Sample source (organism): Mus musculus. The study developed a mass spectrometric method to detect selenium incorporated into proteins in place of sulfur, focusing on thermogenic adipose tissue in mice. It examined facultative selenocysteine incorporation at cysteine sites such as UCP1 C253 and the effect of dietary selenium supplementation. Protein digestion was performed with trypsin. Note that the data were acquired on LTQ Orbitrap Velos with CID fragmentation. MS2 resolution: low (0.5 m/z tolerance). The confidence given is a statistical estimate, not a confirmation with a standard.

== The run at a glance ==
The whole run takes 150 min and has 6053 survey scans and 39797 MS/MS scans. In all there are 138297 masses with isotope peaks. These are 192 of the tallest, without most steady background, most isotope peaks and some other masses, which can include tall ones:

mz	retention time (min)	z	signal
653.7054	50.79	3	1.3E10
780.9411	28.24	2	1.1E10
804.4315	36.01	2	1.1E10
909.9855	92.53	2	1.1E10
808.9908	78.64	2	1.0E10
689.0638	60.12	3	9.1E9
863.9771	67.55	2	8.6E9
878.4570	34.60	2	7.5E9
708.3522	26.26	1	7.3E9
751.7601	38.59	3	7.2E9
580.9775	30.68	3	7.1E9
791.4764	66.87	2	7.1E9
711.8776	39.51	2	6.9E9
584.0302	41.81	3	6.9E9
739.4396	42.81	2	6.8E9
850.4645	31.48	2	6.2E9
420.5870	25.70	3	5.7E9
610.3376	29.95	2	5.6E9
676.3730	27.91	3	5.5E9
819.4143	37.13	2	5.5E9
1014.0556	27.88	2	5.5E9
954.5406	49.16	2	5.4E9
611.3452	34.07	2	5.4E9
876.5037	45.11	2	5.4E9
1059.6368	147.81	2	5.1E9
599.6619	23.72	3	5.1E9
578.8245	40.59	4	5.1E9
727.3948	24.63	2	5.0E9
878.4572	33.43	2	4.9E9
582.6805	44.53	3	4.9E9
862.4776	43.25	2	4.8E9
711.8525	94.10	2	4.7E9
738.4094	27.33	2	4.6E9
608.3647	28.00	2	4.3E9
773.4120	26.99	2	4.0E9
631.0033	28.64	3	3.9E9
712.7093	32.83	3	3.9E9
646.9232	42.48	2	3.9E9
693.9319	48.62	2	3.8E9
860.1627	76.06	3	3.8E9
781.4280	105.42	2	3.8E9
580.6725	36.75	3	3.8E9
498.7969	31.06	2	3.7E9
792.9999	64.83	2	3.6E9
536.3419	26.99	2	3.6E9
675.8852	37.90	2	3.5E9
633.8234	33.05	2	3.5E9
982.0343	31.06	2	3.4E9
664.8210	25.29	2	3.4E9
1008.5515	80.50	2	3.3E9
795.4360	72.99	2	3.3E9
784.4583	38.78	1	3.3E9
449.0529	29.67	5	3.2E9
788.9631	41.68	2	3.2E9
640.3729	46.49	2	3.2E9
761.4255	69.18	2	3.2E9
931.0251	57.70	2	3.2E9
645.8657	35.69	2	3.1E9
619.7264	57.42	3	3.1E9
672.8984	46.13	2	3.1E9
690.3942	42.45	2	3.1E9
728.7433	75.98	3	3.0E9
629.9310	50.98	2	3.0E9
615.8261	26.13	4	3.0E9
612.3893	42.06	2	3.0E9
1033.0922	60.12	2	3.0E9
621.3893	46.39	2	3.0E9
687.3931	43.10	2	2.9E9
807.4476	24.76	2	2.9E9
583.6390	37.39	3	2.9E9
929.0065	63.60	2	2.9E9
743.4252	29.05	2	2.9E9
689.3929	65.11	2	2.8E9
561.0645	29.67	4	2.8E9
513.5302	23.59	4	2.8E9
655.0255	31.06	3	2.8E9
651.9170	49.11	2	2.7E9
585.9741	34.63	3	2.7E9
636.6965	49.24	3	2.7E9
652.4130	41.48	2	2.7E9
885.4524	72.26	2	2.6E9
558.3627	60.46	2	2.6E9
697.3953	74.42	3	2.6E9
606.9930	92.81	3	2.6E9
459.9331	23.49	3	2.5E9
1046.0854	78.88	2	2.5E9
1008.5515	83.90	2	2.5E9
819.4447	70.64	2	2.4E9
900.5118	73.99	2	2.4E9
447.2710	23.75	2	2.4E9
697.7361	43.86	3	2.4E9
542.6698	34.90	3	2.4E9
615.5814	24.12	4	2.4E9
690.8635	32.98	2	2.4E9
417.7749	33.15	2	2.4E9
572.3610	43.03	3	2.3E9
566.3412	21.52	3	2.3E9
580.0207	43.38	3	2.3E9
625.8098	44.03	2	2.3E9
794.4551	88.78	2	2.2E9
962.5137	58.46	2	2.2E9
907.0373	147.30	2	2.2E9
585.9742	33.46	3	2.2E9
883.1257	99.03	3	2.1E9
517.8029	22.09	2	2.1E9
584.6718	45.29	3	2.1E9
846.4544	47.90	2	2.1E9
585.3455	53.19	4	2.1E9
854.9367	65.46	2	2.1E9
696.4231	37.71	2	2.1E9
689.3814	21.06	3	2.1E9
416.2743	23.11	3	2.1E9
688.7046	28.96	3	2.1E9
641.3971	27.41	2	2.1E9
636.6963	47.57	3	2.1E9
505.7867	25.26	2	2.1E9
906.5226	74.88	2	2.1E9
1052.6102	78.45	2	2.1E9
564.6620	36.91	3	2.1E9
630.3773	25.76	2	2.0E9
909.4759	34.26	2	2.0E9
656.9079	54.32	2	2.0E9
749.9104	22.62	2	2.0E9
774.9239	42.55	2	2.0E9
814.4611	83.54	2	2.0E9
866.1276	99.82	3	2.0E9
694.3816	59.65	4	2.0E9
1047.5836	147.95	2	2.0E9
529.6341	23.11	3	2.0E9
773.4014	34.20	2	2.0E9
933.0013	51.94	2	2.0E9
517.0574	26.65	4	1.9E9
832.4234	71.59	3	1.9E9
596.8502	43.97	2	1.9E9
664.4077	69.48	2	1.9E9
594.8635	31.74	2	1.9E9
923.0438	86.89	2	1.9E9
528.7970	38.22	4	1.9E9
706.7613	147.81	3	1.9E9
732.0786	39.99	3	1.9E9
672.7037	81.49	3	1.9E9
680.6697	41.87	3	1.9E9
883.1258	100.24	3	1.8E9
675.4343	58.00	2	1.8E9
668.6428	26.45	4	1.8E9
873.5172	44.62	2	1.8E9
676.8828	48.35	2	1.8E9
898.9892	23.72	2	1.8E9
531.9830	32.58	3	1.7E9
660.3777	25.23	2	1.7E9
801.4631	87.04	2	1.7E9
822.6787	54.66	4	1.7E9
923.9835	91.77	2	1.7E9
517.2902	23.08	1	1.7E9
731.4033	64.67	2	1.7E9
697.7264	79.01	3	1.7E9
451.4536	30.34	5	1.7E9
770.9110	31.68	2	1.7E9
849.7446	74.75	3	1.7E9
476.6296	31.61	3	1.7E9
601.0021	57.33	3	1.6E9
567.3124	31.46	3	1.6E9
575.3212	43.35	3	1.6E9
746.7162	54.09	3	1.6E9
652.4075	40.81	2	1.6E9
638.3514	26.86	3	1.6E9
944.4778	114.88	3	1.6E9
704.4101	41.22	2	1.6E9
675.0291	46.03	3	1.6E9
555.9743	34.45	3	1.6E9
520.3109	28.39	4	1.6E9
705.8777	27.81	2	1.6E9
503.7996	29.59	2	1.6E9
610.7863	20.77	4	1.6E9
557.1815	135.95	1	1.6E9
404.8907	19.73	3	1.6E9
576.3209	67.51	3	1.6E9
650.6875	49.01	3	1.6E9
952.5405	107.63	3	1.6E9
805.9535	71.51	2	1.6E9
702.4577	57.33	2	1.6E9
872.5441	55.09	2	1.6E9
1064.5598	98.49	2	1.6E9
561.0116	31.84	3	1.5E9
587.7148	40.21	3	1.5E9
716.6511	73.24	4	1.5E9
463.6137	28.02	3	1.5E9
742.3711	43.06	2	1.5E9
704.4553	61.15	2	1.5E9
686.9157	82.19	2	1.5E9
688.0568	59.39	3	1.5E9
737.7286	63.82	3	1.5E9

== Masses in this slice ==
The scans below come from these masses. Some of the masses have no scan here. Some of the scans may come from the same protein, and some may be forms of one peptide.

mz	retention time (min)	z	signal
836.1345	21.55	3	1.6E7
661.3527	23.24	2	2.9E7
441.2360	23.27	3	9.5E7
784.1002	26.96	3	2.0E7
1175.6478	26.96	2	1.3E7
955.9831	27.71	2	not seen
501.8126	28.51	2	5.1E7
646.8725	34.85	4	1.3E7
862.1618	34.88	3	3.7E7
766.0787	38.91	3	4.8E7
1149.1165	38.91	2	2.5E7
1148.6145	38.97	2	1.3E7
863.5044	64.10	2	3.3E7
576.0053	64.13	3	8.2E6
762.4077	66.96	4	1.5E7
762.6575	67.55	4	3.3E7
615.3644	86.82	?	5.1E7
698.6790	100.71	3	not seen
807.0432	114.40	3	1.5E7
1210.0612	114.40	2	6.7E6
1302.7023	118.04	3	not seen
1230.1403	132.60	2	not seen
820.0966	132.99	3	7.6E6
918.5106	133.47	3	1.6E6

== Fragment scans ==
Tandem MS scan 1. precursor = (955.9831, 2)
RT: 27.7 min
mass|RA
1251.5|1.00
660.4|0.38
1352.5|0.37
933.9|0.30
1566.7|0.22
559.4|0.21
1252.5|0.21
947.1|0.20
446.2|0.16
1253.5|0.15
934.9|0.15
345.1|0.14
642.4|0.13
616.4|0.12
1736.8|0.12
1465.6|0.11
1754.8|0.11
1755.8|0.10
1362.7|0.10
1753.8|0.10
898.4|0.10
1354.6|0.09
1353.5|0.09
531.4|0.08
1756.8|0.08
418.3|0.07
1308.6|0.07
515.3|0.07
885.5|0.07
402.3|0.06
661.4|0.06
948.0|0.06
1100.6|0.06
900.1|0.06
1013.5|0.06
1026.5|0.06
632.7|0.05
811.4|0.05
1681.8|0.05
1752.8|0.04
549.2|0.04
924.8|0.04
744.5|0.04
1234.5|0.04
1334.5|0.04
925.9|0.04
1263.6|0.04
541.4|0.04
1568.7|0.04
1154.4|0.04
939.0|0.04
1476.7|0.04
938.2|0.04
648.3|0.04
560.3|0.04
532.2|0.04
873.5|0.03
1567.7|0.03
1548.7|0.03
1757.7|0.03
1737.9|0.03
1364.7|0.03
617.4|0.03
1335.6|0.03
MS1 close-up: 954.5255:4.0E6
Matched peaks: y4 (549.2); y5 (648.3); y6 (811.4); y7 (898.4); y8 (1026.5); y9 (1154.4); y10 (1251.5); y11 (1352.5); y12 (1465.6); y13 (1566.7); b1 (345.1); b2 (446.2); b3 (559.4); b4 (660.4); b6 (885.5); b7 (1013.5); b8 (1100.6); b9 (1263.6); b10 (1362.7); b11 (1476.7); b13 (1736.8); y10-17 (1234.5); y11-18 (1334.5); y13-18 (1548.7); b3-18 (541.4); b4-18 (642.4); a2 (418.3); a3 (531.4); parent-18^2+ (947.1); b3 13C (560.3); b4 13C (661.4); y10 13C (1252.5); y11 13C (1353.5); y13 13C (1567.7); b13 13C (1737.9)
Shortlist:
1) [+229.1629]-DTITPQQSYVNMER: 99%
Source protein: Protein PALS2 (Pals2, Q9JLB0)

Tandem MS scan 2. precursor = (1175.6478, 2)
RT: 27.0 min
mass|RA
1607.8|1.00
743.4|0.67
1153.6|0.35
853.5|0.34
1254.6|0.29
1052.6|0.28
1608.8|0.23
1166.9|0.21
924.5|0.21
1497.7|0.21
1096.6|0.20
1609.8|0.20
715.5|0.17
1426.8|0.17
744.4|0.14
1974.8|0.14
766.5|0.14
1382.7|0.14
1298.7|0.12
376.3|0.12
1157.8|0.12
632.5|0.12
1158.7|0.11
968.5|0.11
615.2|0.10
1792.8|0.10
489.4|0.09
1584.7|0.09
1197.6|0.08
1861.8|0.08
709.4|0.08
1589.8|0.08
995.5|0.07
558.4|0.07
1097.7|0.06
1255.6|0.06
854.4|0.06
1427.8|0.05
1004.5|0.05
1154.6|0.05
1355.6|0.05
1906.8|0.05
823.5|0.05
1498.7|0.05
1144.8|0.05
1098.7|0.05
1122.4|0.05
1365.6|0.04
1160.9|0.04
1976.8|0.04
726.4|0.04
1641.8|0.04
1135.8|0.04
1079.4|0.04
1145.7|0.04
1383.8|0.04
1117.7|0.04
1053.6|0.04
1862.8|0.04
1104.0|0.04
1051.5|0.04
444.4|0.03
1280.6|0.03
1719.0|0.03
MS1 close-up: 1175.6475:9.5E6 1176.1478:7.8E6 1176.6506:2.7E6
Matched peaks: y1 (376.3); y2 (489.4); y4 (709.4); y5 (766.5); y6 (853.5); y7 (924.5); y8 (995.5); y9 (1052.6); y10 (1153.6); y11 (1254.6); y12 (1382.7); y14 (1607.8); y16 (1792.8); y17 (1906.8); y18^2+ (1004.5); b2 (444.4); b3 (558.4); b4 (615.2); b5 (743.4); b7 (968.5); b8 (1096.6); b9 (1197.6); b10 (1298.7); b11 (1355.6); b12 (1426.8); b13 (1497.7); b14 (1584.7); b15 (1641.8); b17 (1861.8); y12-17 (1365.6); y14-18 (1589.8); y15-17 (1719.0); b5-17 (726.4); b6-17 (823.5); b8-17 (1079.4); b10-18 (1280.6); a5 (715.5); b5 13C (744.4); y6 13C (854.4); y9 13C (1053.6); b8 13C (1097.7); y10 13C (1154.6); y11 13C (1255.6); y12 13C (1383.8); b12 13C (1427.8); b13 13C (1498.7); y14 13C (1608.8); b17 13C (1862.8)
Shortlist:
1) [+229.1629]-ITNGQPQQTTGAASGGYIK[+229.1629]: 99%
Source protein: Synaptosomal-associated protein 23 (Snap23, O09044)

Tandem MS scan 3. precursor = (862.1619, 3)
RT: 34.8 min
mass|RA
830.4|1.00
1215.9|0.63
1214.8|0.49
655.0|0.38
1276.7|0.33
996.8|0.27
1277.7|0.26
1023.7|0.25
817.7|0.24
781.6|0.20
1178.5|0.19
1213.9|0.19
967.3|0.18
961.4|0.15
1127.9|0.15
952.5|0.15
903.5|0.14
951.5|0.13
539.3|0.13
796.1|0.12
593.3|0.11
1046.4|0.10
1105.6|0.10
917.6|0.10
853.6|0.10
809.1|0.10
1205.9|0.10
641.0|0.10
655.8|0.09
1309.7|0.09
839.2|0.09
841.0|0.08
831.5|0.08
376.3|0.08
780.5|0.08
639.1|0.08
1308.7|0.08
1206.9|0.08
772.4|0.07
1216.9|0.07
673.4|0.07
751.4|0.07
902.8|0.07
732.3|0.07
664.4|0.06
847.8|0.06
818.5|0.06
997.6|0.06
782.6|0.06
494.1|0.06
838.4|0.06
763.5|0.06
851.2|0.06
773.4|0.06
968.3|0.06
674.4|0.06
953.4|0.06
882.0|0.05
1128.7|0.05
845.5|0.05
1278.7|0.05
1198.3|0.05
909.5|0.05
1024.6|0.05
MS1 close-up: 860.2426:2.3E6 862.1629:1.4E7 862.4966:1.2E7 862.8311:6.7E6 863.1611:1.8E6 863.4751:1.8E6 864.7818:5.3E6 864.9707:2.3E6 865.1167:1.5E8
Matched peaks: y1 (376.3); y2 (539.3); y4 (780.5); y5 (909.5); y9 (1276.7); y9^2+ (639.1); y10^2+ (817.7); y11^2+ (882.0); y12^2+ (917.6); y13^2+ (961.4); y13^3+ (641.0); y14^2+ (996.8); y15^2+ (1046.4); y16^2+ (1127.9); b3 (593.3); b4 (664.4); b5 (751.4); b7 (951.5); b8 (1308.7); b8^2+ (655.0); b11^2+ (781.6); b12^2+ (838.4); b13^2+ (903.5); b14^2+ (967.3); b15^2+ (1023.7); y4-17 (763.5); y13-17^2+ or y13-18^2+ (952.5); y7-17 or b16^2+ (1105.6); y9 13C (1277.7)
Shortlist:
1) [+229.1629]-TYVASAEK[+229.1629]PGVNEQLYK[+229.1629]: 99%
Source protein: Dedicator of cytokinesis protein 1 (Dock1, Q8BUR4)

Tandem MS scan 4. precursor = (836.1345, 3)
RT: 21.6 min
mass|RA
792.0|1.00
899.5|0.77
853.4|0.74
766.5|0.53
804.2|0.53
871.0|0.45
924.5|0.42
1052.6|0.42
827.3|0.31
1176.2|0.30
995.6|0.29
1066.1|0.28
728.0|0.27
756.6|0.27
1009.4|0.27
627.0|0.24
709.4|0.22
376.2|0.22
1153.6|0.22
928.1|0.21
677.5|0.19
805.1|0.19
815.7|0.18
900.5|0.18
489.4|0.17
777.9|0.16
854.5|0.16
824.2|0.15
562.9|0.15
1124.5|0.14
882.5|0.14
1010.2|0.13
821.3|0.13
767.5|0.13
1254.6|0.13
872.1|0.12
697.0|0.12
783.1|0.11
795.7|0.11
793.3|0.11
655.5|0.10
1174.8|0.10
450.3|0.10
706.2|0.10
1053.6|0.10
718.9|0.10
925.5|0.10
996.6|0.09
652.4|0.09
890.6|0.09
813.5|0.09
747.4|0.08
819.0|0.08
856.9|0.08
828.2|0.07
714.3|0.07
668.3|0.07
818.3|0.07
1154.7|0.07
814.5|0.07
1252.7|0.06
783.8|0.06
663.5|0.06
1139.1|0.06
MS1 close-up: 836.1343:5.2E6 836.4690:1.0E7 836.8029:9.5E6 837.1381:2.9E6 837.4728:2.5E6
Relative to scan 2, the neutral mass is about 156.10 Da heavier. Shared peaks include scan 2's y4, y5, y6, y7, y8, y9, y10 and y11. Moved by the same mass: that scan's b3 to 714.3 (b4 here), b7 to 1124.5 (b8 here), b8 to 1252.7 (b9 here).
Matched peaks: y1 (376.2); y2 (489.4); y3 (652.4); y4 (709.4); y5 (766.5); y6 (853.4); y7 (924.5); y8 (995.6); y9 (1052.6); y10 (1153.6); y11 (1254.6); y14^2+ (804.2); b4 (714.3); b6^2+ (450.3); b8 (1124.5); b8^2+ (562.9); b9 (1252.7); b9^2+ (627.0); b10^2+ (677.5); b11^2+ (728.0); b12^2+ (756.6); b13^2+ (792.0); b14^2+ (827.3); b15^2+ (871.0); b17^2+ (928.1); b18^2+ (1009.4); b19^2+ (1066.1); b6-17 (882.5); b10-18^2+ (668.3); b11-18^2+ (718.9); b13-18^2+ (783.1); b16-18^2+ (890.6); b6 or b16^2+ (899.5); y5 13C (767.5); y6 13C (854.5); y7 13C (925.5); y9 13C (1053.6); y10 13C (1154.7)
Shortlist:
1) [+229.1629]-RITNGQPQQTTGAASGGYIK[+229.1629]: 99%
Source protein: Synaptosomal-associated protein 23 (Snap23, O09044)

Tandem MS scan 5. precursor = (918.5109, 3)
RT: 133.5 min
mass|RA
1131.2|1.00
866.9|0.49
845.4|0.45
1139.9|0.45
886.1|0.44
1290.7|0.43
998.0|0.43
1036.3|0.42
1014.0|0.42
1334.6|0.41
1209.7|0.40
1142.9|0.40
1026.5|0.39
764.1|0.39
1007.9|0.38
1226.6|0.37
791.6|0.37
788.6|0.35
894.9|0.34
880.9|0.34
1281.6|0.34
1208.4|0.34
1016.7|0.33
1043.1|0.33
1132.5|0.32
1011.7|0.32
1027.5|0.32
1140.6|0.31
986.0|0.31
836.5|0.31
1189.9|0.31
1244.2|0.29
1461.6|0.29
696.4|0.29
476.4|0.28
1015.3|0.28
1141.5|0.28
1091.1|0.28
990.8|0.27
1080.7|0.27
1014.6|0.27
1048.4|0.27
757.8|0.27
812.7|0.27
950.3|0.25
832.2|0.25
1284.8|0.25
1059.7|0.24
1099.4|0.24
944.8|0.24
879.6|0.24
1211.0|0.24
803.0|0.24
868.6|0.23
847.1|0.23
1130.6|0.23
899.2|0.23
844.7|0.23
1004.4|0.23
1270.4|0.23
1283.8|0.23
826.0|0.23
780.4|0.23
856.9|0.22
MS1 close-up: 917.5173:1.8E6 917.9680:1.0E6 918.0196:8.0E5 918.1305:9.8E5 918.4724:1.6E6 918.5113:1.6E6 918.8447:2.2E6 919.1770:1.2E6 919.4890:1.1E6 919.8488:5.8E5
Matched peaks: y4 (476.4); y8 (832.2); y15^2+ (764.1); b7 (1026.5); b9 (1226.6); b10 (1283.8); b20^2+ (1139.9); b23^2+ (1290.7); b13-18^2+ (803.0); b14-18^2+ (866.9); b20-18^2+ (1130.6); b7 13C (1027.5)
Shortlist:
1) [+229.1629]-C[+125.0477]LGAIITTVGPELQGNAATISTIR: 90%
Source protein: HEAT repeat-containing protein 5B (Heatr5b, Q8C547)

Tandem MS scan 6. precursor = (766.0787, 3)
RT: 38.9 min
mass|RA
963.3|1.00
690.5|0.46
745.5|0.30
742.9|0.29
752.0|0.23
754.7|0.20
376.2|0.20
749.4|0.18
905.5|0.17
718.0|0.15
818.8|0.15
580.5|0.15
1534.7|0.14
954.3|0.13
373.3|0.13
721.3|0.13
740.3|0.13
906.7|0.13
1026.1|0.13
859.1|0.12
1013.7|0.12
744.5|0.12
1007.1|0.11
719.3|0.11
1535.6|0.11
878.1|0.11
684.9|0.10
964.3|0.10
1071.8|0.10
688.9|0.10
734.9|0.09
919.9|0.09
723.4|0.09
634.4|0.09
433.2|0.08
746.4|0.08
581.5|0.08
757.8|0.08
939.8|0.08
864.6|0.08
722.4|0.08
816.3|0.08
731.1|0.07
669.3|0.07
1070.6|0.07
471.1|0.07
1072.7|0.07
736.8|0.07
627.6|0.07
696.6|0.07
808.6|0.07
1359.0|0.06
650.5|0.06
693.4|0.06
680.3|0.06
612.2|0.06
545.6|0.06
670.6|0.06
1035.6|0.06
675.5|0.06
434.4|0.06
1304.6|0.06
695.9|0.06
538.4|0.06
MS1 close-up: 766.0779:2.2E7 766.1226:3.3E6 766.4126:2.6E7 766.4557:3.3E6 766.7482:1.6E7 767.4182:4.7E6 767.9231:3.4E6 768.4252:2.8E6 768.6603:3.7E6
Matched peaks: y3 (373.3); y13^2+ (696.6); y14^2+ (740.3); b4 (650.5); b7 (905.5); b11 (1304.6); b14^2+ (816.3); y7-18 (745.5); y14-18^2+ (731.1); y8 or b15^2+ (864.6); y7-18 13C (746.4)
Shortlist:
1) [+229.1629]-FSVSPASPSSQQTPPPVTPR: 90%
Source protein: Dedicator of cytokinesis protein 1 (Dock1, Q8BUR4)

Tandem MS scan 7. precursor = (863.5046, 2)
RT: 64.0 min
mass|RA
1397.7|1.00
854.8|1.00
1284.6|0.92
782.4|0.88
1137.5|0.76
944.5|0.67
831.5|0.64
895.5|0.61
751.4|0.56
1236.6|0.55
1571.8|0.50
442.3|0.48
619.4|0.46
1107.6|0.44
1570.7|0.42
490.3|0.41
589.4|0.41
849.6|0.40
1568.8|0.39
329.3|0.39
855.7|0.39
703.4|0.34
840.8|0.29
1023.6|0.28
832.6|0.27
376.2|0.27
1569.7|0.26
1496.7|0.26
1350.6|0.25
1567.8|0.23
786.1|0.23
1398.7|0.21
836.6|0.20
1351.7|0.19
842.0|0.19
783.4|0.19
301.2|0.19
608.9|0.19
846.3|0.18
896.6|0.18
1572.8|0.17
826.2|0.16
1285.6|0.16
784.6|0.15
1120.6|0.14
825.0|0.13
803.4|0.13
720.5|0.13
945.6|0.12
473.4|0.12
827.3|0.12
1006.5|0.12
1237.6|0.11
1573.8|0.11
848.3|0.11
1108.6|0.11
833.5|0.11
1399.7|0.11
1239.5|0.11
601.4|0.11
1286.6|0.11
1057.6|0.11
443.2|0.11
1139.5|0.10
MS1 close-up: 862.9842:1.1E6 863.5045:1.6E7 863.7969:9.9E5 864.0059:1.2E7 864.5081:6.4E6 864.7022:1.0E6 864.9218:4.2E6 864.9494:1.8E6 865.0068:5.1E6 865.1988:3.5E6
Matched peaks: y1 (376.2); y2 (490.3); y3 (619.4); y4 (782.4); y5 (895.5); y6 (1023.6); y7 (1137.5); y8 (1284.6); y9 (1397.7); b1 (329.3); b2 (442.3); b3 (589.4); b4 (703.4); b5 (831.5); b6 (944.5); b7 (1107.6); b8 (1236.6); b9 (1350.6); y3-18 (601.4); y7-17 (1120.6); a1 (301.2); a5 (803.4); parent-18^2+ (854.8); b2 13C (443.2); y4 13C (783.4); b5 13C (832.6); y5 13C (896.6); b6 13C (945.6); b7 13C (1108.6); b8 13C (1237.6); y8 13C (1285.6); b9 13C (1351.7); y9 13C (1398.7)
Shortlist:
1) [+229.1629]-VLFNQLYENK[+229.1629]: 99%
Source protein: Dedicator of cytokinesis protein 1 (Dock1, Q8BUR4)

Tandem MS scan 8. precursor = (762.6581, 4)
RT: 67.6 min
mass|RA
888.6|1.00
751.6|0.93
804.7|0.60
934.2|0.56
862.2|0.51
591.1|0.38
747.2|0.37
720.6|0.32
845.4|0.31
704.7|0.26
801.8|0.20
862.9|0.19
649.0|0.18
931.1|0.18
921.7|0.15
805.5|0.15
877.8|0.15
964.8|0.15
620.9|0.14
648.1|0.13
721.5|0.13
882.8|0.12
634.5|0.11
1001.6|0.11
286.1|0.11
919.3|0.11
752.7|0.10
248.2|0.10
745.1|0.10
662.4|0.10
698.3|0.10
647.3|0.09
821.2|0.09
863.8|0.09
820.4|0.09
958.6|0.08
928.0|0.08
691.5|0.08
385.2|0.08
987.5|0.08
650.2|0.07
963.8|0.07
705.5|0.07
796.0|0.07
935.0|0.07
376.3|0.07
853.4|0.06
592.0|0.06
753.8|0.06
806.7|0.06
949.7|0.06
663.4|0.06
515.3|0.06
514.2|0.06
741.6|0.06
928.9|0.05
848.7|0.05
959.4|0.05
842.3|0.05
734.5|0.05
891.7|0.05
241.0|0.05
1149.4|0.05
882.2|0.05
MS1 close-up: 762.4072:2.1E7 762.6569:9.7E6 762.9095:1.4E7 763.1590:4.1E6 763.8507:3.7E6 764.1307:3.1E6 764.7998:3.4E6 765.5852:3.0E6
Matched peaks: y1 (376.3); y6^2+ (591.1); y8^2+ (704.7); y10^2+ (804.7); y11^2+ (862.2); y12^3+ (620.9); b2 (515.3); b6 (987.5); b10^2+ (720.6); b12^2+ (820.4); b13^2+ (877.8); b14^2+ (934.2); y12-18^2+ (921.7); b11-18^2+ (747.2)
Shortlist:
1) [+229.1629]-C[+125.0477]GVEMLSLHDAENIGK[+229.1629]ENFK[+229.1629] with an M+1 precursor: 95%
Source protein: Long-chain-fatty-acid--CoA ligase 5 (Acsl5, Q8JZR0)

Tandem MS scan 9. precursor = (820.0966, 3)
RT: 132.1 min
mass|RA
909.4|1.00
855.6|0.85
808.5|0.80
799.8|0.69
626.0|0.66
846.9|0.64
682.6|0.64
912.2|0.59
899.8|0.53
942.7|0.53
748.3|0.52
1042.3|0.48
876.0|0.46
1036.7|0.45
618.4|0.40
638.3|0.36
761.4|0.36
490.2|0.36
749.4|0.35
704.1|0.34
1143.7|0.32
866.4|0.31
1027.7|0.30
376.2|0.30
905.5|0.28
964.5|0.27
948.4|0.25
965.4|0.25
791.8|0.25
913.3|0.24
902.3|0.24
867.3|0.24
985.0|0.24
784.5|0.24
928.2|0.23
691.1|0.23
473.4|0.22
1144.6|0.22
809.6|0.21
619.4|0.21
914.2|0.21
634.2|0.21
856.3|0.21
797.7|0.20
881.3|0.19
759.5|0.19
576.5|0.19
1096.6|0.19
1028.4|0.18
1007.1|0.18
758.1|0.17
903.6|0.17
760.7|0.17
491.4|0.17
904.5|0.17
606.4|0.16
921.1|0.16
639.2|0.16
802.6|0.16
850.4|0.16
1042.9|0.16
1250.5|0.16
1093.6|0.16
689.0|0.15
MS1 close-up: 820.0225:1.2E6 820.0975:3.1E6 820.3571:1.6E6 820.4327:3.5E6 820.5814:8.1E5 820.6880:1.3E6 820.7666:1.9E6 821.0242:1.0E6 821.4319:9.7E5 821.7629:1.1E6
Matched peaks: y1 (376.2); y2 (490.2); y3 (618.4); y6 (964.5); b3 (606.4); b8 (1250.5); b8^2+ (626.0); b9^2+ (682.6); b10^2+ (748.3); b12^2+ (855.6); b13^2+ (921.1); b14^2+ (985.0); b15^2+ (1042.3); b6-17 (948.4); y5 or b5 (850.4); y3 13C (619.4)
Shortlist:
1) [+229.1629]-NVYPFDWVIMNTMQNK[+229.1629]: 90%
Source protein: Dedicator of cytokinesis protein 1 (Dock1, Q8BUR4)

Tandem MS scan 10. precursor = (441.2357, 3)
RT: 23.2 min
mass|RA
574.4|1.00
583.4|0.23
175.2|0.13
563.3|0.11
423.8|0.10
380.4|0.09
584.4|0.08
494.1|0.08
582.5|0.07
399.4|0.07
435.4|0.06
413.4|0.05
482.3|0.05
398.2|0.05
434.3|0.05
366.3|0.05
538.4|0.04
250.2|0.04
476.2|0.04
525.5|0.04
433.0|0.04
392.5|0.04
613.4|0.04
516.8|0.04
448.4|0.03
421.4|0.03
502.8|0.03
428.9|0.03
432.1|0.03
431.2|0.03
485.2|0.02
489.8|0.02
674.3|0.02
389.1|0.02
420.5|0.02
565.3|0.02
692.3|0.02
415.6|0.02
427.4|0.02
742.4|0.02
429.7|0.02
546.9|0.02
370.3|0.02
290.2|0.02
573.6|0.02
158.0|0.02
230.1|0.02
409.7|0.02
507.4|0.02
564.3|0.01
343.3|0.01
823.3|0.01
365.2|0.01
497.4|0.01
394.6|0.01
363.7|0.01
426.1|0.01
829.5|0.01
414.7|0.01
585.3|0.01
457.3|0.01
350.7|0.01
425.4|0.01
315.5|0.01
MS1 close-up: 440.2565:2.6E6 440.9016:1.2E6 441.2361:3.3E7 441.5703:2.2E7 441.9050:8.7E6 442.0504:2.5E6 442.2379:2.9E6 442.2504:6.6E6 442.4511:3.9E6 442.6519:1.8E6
Matched peaks: y1 (175.2); y3 (476.2); y4 (563.3); y5 (692.3); b4^2+ (380.4); b5^2+ (423.8); b6^2+ (516.8); b7^2+ (574.4); b3-17 (613.4); y4 13C (564.3)
Shortlist:
1) [+229.1629]-LRMESWDR: 99%
Source protein: NADH dehydrogenase [ubiquinone] 1 beta subcomplex subunit 9 (Ndufb9, Q9CQJ8)

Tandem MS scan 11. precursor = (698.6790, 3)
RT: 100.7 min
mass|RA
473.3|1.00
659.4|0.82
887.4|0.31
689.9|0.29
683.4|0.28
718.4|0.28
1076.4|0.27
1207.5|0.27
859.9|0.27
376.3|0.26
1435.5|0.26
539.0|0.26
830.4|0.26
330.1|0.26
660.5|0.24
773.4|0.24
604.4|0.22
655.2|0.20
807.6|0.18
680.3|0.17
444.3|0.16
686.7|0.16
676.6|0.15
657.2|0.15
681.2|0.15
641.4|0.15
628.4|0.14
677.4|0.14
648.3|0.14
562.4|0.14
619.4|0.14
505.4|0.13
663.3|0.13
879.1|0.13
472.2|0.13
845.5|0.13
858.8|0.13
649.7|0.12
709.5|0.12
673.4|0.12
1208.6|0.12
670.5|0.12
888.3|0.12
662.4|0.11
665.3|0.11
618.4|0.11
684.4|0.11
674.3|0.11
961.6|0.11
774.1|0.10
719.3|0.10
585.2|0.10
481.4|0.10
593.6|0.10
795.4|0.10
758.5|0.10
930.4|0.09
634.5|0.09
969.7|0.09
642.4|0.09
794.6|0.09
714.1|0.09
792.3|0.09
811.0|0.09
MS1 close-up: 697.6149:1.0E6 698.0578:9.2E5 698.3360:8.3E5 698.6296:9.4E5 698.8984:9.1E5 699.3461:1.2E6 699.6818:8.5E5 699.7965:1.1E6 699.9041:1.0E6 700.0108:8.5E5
Matched peaks: y1 (376.3); y2 (505.4); y3 (562.4); y4 (659.4); y5 (887.4); y5^2+ (444.3); b4 (628.4); b6 (830.4); b7 (961.6); b7^2+ (481.4); b8 (1076.4); b8^2+ (539.0); b9 (1207.5); b9^2+ (604.4); b10 (1435.5); b10^2+ (718.4); b12^2+ (795.4); b13^2+ (859.9); y4-18 (641.4); b7-18^2+ (472.2); b10-18^2+ (709.5); y4 13C (660.5); y5 13C (888.3); b9 13C (1208.6)
Shortlist:
1) [+229.1629]-GLDIAMMDMC[+125.0477]PGEK[+229.1629]: 99%
Source protein: Peptidyl-prolyl cis-trans isomerase FKBP7 (Fkbp7, O54998)

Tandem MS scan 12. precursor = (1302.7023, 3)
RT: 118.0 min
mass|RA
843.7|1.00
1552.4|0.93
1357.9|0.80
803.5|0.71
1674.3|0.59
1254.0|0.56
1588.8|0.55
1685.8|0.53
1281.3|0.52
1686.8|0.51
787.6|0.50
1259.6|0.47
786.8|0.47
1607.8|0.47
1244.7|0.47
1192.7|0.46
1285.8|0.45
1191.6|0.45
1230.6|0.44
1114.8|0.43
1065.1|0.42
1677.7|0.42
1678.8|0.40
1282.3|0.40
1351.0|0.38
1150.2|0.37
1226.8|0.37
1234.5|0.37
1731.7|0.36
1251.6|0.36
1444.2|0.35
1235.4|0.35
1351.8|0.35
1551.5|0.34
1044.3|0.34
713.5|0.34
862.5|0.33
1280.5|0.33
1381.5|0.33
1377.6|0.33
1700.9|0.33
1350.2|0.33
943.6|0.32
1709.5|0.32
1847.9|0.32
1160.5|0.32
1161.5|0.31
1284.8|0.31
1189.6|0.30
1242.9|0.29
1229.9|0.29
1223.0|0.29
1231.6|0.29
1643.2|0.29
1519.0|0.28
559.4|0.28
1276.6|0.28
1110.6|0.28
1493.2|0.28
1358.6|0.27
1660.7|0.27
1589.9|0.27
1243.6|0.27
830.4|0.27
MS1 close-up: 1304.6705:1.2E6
Matched peaks: y5 (803.5); y8 (1191.6); y13 (1677.7); y15 (1847.9); y18^2+ (1110.6); y25^2+ (1674.3); y26^2+ (1731.7); b3 (559.4); b6 (1160.5); b8^2+ (713.5); b9^2+ (786.8); b10 (1685.8); b10^2+ (843.7); b14^2+ (1065.1); b15^2+ (1114.8); b16^2+ (1150.2); b18^2+ (1242.9); b20^2+ (1357.9); y13-17 (1660.7); b25-17^2+ or b25-18^2+ (1643.2); y13 13C (1678.8); b10 13C (1686.8)
Shortlist:
1) [+229.1629]-VDDEDK[+229.1629]QHFIPFQAVAGENDFLQTVINK[+229.1629] with an M+1 precursor: 98%
Source protein: Dedicator of cytokinesis protein 1 (Dock1, Q8BUR4)

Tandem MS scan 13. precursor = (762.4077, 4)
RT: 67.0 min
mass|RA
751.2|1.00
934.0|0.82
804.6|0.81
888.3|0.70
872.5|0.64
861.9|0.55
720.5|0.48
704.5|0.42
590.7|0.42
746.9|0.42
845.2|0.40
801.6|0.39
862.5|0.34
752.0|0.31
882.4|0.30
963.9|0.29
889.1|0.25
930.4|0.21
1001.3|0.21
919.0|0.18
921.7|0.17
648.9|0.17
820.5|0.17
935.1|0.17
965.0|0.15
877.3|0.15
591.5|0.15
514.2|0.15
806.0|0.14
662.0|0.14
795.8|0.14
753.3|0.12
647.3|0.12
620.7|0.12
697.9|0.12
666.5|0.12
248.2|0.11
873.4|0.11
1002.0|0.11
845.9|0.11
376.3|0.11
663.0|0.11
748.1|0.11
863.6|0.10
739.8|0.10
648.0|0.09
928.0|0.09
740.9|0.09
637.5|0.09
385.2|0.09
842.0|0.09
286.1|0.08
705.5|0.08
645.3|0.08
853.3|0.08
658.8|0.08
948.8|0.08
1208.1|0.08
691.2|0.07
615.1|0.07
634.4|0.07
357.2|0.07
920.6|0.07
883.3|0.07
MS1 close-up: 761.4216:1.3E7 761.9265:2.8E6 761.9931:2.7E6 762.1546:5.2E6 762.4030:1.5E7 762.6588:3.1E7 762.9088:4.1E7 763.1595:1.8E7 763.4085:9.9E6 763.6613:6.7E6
Matched peaks: y1 (376.3); y3 (637.5); y8^2+ (704.5); y10^2+ (804.6); y11^2+ (861.9); y12^2+ (930.4); y13^3+ (658.8); y18^3+ (845.2); b10^2+ (720.5); b12^2+ (820.5); b13^2+ (877.3); b14^2+ (934.0); y17-18^2+ (1208.1); b11-18^2+ (746.9)
Shortlist:
1) [+229.1629]-C[+125.0477]GVEMLSLHDAENIGK[+229.1629]ENFK[+229.1629]: 99%
Source protein: Long-chain-fatty-acid--CoA ligase 5 (Acsl5, Q8JZR0)

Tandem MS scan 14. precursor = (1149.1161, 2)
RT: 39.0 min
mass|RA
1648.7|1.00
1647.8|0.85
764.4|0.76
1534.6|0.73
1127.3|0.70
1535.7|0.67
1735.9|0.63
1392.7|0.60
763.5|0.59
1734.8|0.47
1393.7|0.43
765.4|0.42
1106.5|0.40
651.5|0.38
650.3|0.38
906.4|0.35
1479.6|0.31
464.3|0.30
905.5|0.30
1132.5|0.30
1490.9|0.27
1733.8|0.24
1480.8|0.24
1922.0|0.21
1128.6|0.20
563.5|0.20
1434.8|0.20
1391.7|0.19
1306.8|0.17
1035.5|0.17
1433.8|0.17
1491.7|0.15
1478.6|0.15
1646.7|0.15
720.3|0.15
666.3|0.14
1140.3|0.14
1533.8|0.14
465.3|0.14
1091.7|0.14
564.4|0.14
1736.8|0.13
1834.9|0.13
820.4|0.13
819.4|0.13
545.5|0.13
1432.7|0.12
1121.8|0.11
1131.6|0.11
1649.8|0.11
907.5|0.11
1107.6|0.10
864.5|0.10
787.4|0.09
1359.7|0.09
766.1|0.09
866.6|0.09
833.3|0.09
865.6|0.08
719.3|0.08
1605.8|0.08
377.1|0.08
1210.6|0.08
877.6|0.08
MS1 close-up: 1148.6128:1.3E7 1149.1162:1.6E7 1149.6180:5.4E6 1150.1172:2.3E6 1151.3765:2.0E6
Matched peaks: y6 (666.3); y7 (763.5); y8 (864.5); y13 (1391.7); y17 (1733.8); b1 (377.1); b2 (464.3); b3 (563.5); b4 (650.3); b7 (905.5); b12 (1432.7); b13 (1533.8); a7 (877.6)
Shortlist:
1) [+229.1629]-FSVSPASPSSQQTPPPVTPR with an M+1 precursor: 80%
2) [+229.1629]-FSVSPASPSSQQ[+0.9840]TPPPVTPR: 5%
Source protein: Dedicator of cytokinesis protein 1 (Dock1, Q8BUR4)

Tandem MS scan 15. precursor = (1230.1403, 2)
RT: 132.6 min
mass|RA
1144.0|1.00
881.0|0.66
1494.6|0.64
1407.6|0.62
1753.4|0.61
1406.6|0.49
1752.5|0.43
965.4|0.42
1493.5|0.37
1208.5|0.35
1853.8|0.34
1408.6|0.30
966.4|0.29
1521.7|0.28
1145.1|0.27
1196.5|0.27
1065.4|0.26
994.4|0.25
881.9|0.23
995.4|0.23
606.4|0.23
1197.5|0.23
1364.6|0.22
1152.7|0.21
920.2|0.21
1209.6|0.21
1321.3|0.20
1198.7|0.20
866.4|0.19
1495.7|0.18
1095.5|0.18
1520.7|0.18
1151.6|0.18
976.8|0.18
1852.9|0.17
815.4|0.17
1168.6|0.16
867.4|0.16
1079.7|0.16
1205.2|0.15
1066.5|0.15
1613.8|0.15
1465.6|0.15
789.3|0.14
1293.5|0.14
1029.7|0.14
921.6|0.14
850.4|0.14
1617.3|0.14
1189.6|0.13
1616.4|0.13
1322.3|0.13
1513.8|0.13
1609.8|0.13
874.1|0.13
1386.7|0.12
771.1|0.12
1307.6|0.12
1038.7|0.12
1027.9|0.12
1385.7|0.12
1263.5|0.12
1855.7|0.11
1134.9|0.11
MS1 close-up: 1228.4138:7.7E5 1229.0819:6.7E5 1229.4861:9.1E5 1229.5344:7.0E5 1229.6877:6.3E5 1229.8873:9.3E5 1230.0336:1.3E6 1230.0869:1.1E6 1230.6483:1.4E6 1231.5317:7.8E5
Matched peaks: y7 (1095.5); y8 (1208.5); y9 (1307.6); y10 (1493.5); y13 (1852.9); b6 (965.4); b10 (1494.6); y5 or b5 (850.4); b6 13C (966.4); y8 13C (1209.6); b10 13C (1495.7)
Shortlist:
1) [+229.1629]-NVYPFDWVIMNTMQNK[+229.1629] with an M+1 precursor: 60%
2) [+229.1629]-N[+0.9840]VYPFDWVIMNTMQNK[+229.1629]: 10%
Source protein: Dedicator of cytokinesis protein 1 (Dock1, Q8BUR4), if the peptide is right

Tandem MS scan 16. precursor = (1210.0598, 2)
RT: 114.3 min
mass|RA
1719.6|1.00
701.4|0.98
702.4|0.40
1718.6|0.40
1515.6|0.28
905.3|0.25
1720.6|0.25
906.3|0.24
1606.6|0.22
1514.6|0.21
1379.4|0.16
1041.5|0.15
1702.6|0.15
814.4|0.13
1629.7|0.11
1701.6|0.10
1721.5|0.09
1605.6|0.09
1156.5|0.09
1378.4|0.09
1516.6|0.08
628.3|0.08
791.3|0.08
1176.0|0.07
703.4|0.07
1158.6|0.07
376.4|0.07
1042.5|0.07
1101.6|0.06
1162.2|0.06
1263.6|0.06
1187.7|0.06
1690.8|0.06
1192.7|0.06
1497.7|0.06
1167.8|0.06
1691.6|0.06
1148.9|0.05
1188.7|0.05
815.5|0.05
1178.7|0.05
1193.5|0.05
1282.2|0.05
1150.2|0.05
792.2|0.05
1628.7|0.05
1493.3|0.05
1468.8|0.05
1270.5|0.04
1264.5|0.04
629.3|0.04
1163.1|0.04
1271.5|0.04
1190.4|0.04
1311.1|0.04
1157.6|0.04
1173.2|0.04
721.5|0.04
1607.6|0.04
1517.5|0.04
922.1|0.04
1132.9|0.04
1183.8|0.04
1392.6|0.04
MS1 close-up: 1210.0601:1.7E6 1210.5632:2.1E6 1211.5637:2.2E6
Matched peaks: y1 (376.4); y3 (701.4); y4 (814.4); y6 (1041.5); y7 (1156.5); y8 (1270.5); y10 (1514.6); y11 (1628.7); b4 (628.3); b5 (791.3); b6 (905.3); b9 (1263.6); b10 (1378.4); b12 (1605.6); b13 (1718.6); y10-17 (1497.7); b13-17 (1701.6); y3 13C (702.4); b5 13C (792.2); y4 13C (815.5); y6 13C (1042.5); y7 13C (1157.6); b9 13C (1264.5); y8 13C (1271.5)
Shortlist:
1) C[+125.0477]HFDYNPFNDNLIPC[+125.0477]K[+229.1629]: 99%
Source protein: Protein PALS2 (Pals2, Q9JLB0)

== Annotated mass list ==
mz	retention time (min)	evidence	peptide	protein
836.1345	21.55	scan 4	[+229.1629]-RITNGQPQQTTGAASGGYIK[+229.1629]	Snap23
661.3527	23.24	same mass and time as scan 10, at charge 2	[+229.1629]-LRMESWDR	Ndufb9
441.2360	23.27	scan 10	[+229.1629]-LRMESWDR	Ndufb9
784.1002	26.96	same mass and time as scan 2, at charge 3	[+229.1629]-ITNGQPQQTTGAASGGYIK[+229.1629]	Snap23
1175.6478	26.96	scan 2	[+229.1629]-ITNGQPQQTTGAASGGYIK[+229.1629]	Snap23
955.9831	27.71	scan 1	[+229.1629]-DTITPQQSYVNMER	Pals2
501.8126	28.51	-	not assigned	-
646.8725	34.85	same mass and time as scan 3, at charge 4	[+229.1629]-TYVASAEK[+229.1629]PGVNEQLYK[+229.1629]	Dock1
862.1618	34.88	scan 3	[+229.1629]-TYVASAEK[+229.1629]PGVNEQLYK[+229.1629]	Dock1
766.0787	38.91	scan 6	[+229.1629]-FSVSPASPSSQQTPPPVTPR	Dock1
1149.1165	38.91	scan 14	[+229.1629]-FSVSPASPSSQQTPPPVTPR with an M+1 precursor (uncertain)	Dock1
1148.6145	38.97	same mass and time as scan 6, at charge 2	[+229.1629]-FSVSPASPSSQQTPPPVTPR	Dock1
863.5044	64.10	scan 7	[+229.1629]-VLFNQLYENK[+229.1629]	Dock1
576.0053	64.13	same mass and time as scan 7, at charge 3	[+229.1629]-VLFNQLYENK[+229.1629]	Dock1
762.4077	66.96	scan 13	[+229.1629]-C[+125.0477]GVEMLSLHDAENIGK[+229.1629]ENFK[+229.1629]	Acsl5
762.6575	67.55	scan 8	[+229.1629]-C[+125.0477]GVEMLSLHDAENIGK[+229.1629]ENFK[+229.1629] with an M+1 precursor	Acsl5
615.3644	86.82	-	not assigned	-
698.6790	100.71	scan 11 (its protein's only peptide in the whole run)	[+229.1629]-GLDIAMMDMC[+125.0477]PGEK[+229.1629]	Fkbp7 (rests on one peptide)
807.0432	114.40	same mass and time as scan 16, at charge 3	C[+125.0477]HFDYNPFNDNLIPC[+125.0477]K[+229.1629]	Pals2
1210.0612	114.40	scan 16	C[+125.0477]HFDYNPFNDNLIPC[+125.0477]K[+229.1629]	Pals2
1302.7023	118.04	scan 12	[+229.1629]-VDDEDK[+229.1629]QHFIPFQAVAGENDFLQTVINK[+229.1629] with an M+1 precursor	Dock1
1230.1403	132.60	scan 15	[+229.1629]-NVYPFDWVIMNTMQNK[+229.1629] with an M+1 precursor (uncertain)	Dock1, if the peptide is right
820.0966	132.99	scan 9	[+229.1629]-NVYPFDWVIMNTMQNK[+229.1629]	Dock1
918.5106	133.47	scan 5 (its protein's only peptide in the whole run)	[+229.1629]-C[+125.0477]LGAIITTVGPELQGNAATISTIR	Heatr5b (rests on one peptide)

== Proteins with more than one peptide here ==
- Scans 1 and 16: 2 peptides of Protein PALS2 (Pals2, Q9JLB0). These scans cover residues 210-223 and 235-250 of its 553 residues.
- Scans 2 and 4: 2 peptides of Synaptosomal-associated protein 23 (Snap23, O09044). These scans cover residues 121-140 of its 210 residues.
- Scans 3, 6, 7, 9, 12 and 14: 5 peptides of Dedicator of cytokinesis protein 1 (Dock1, Q8BUR4). These scans cover residues 340-367, 721-737, 754-763, 979-994 and 1755-1774 of its 1865 residues. Scan 15 may belong here too.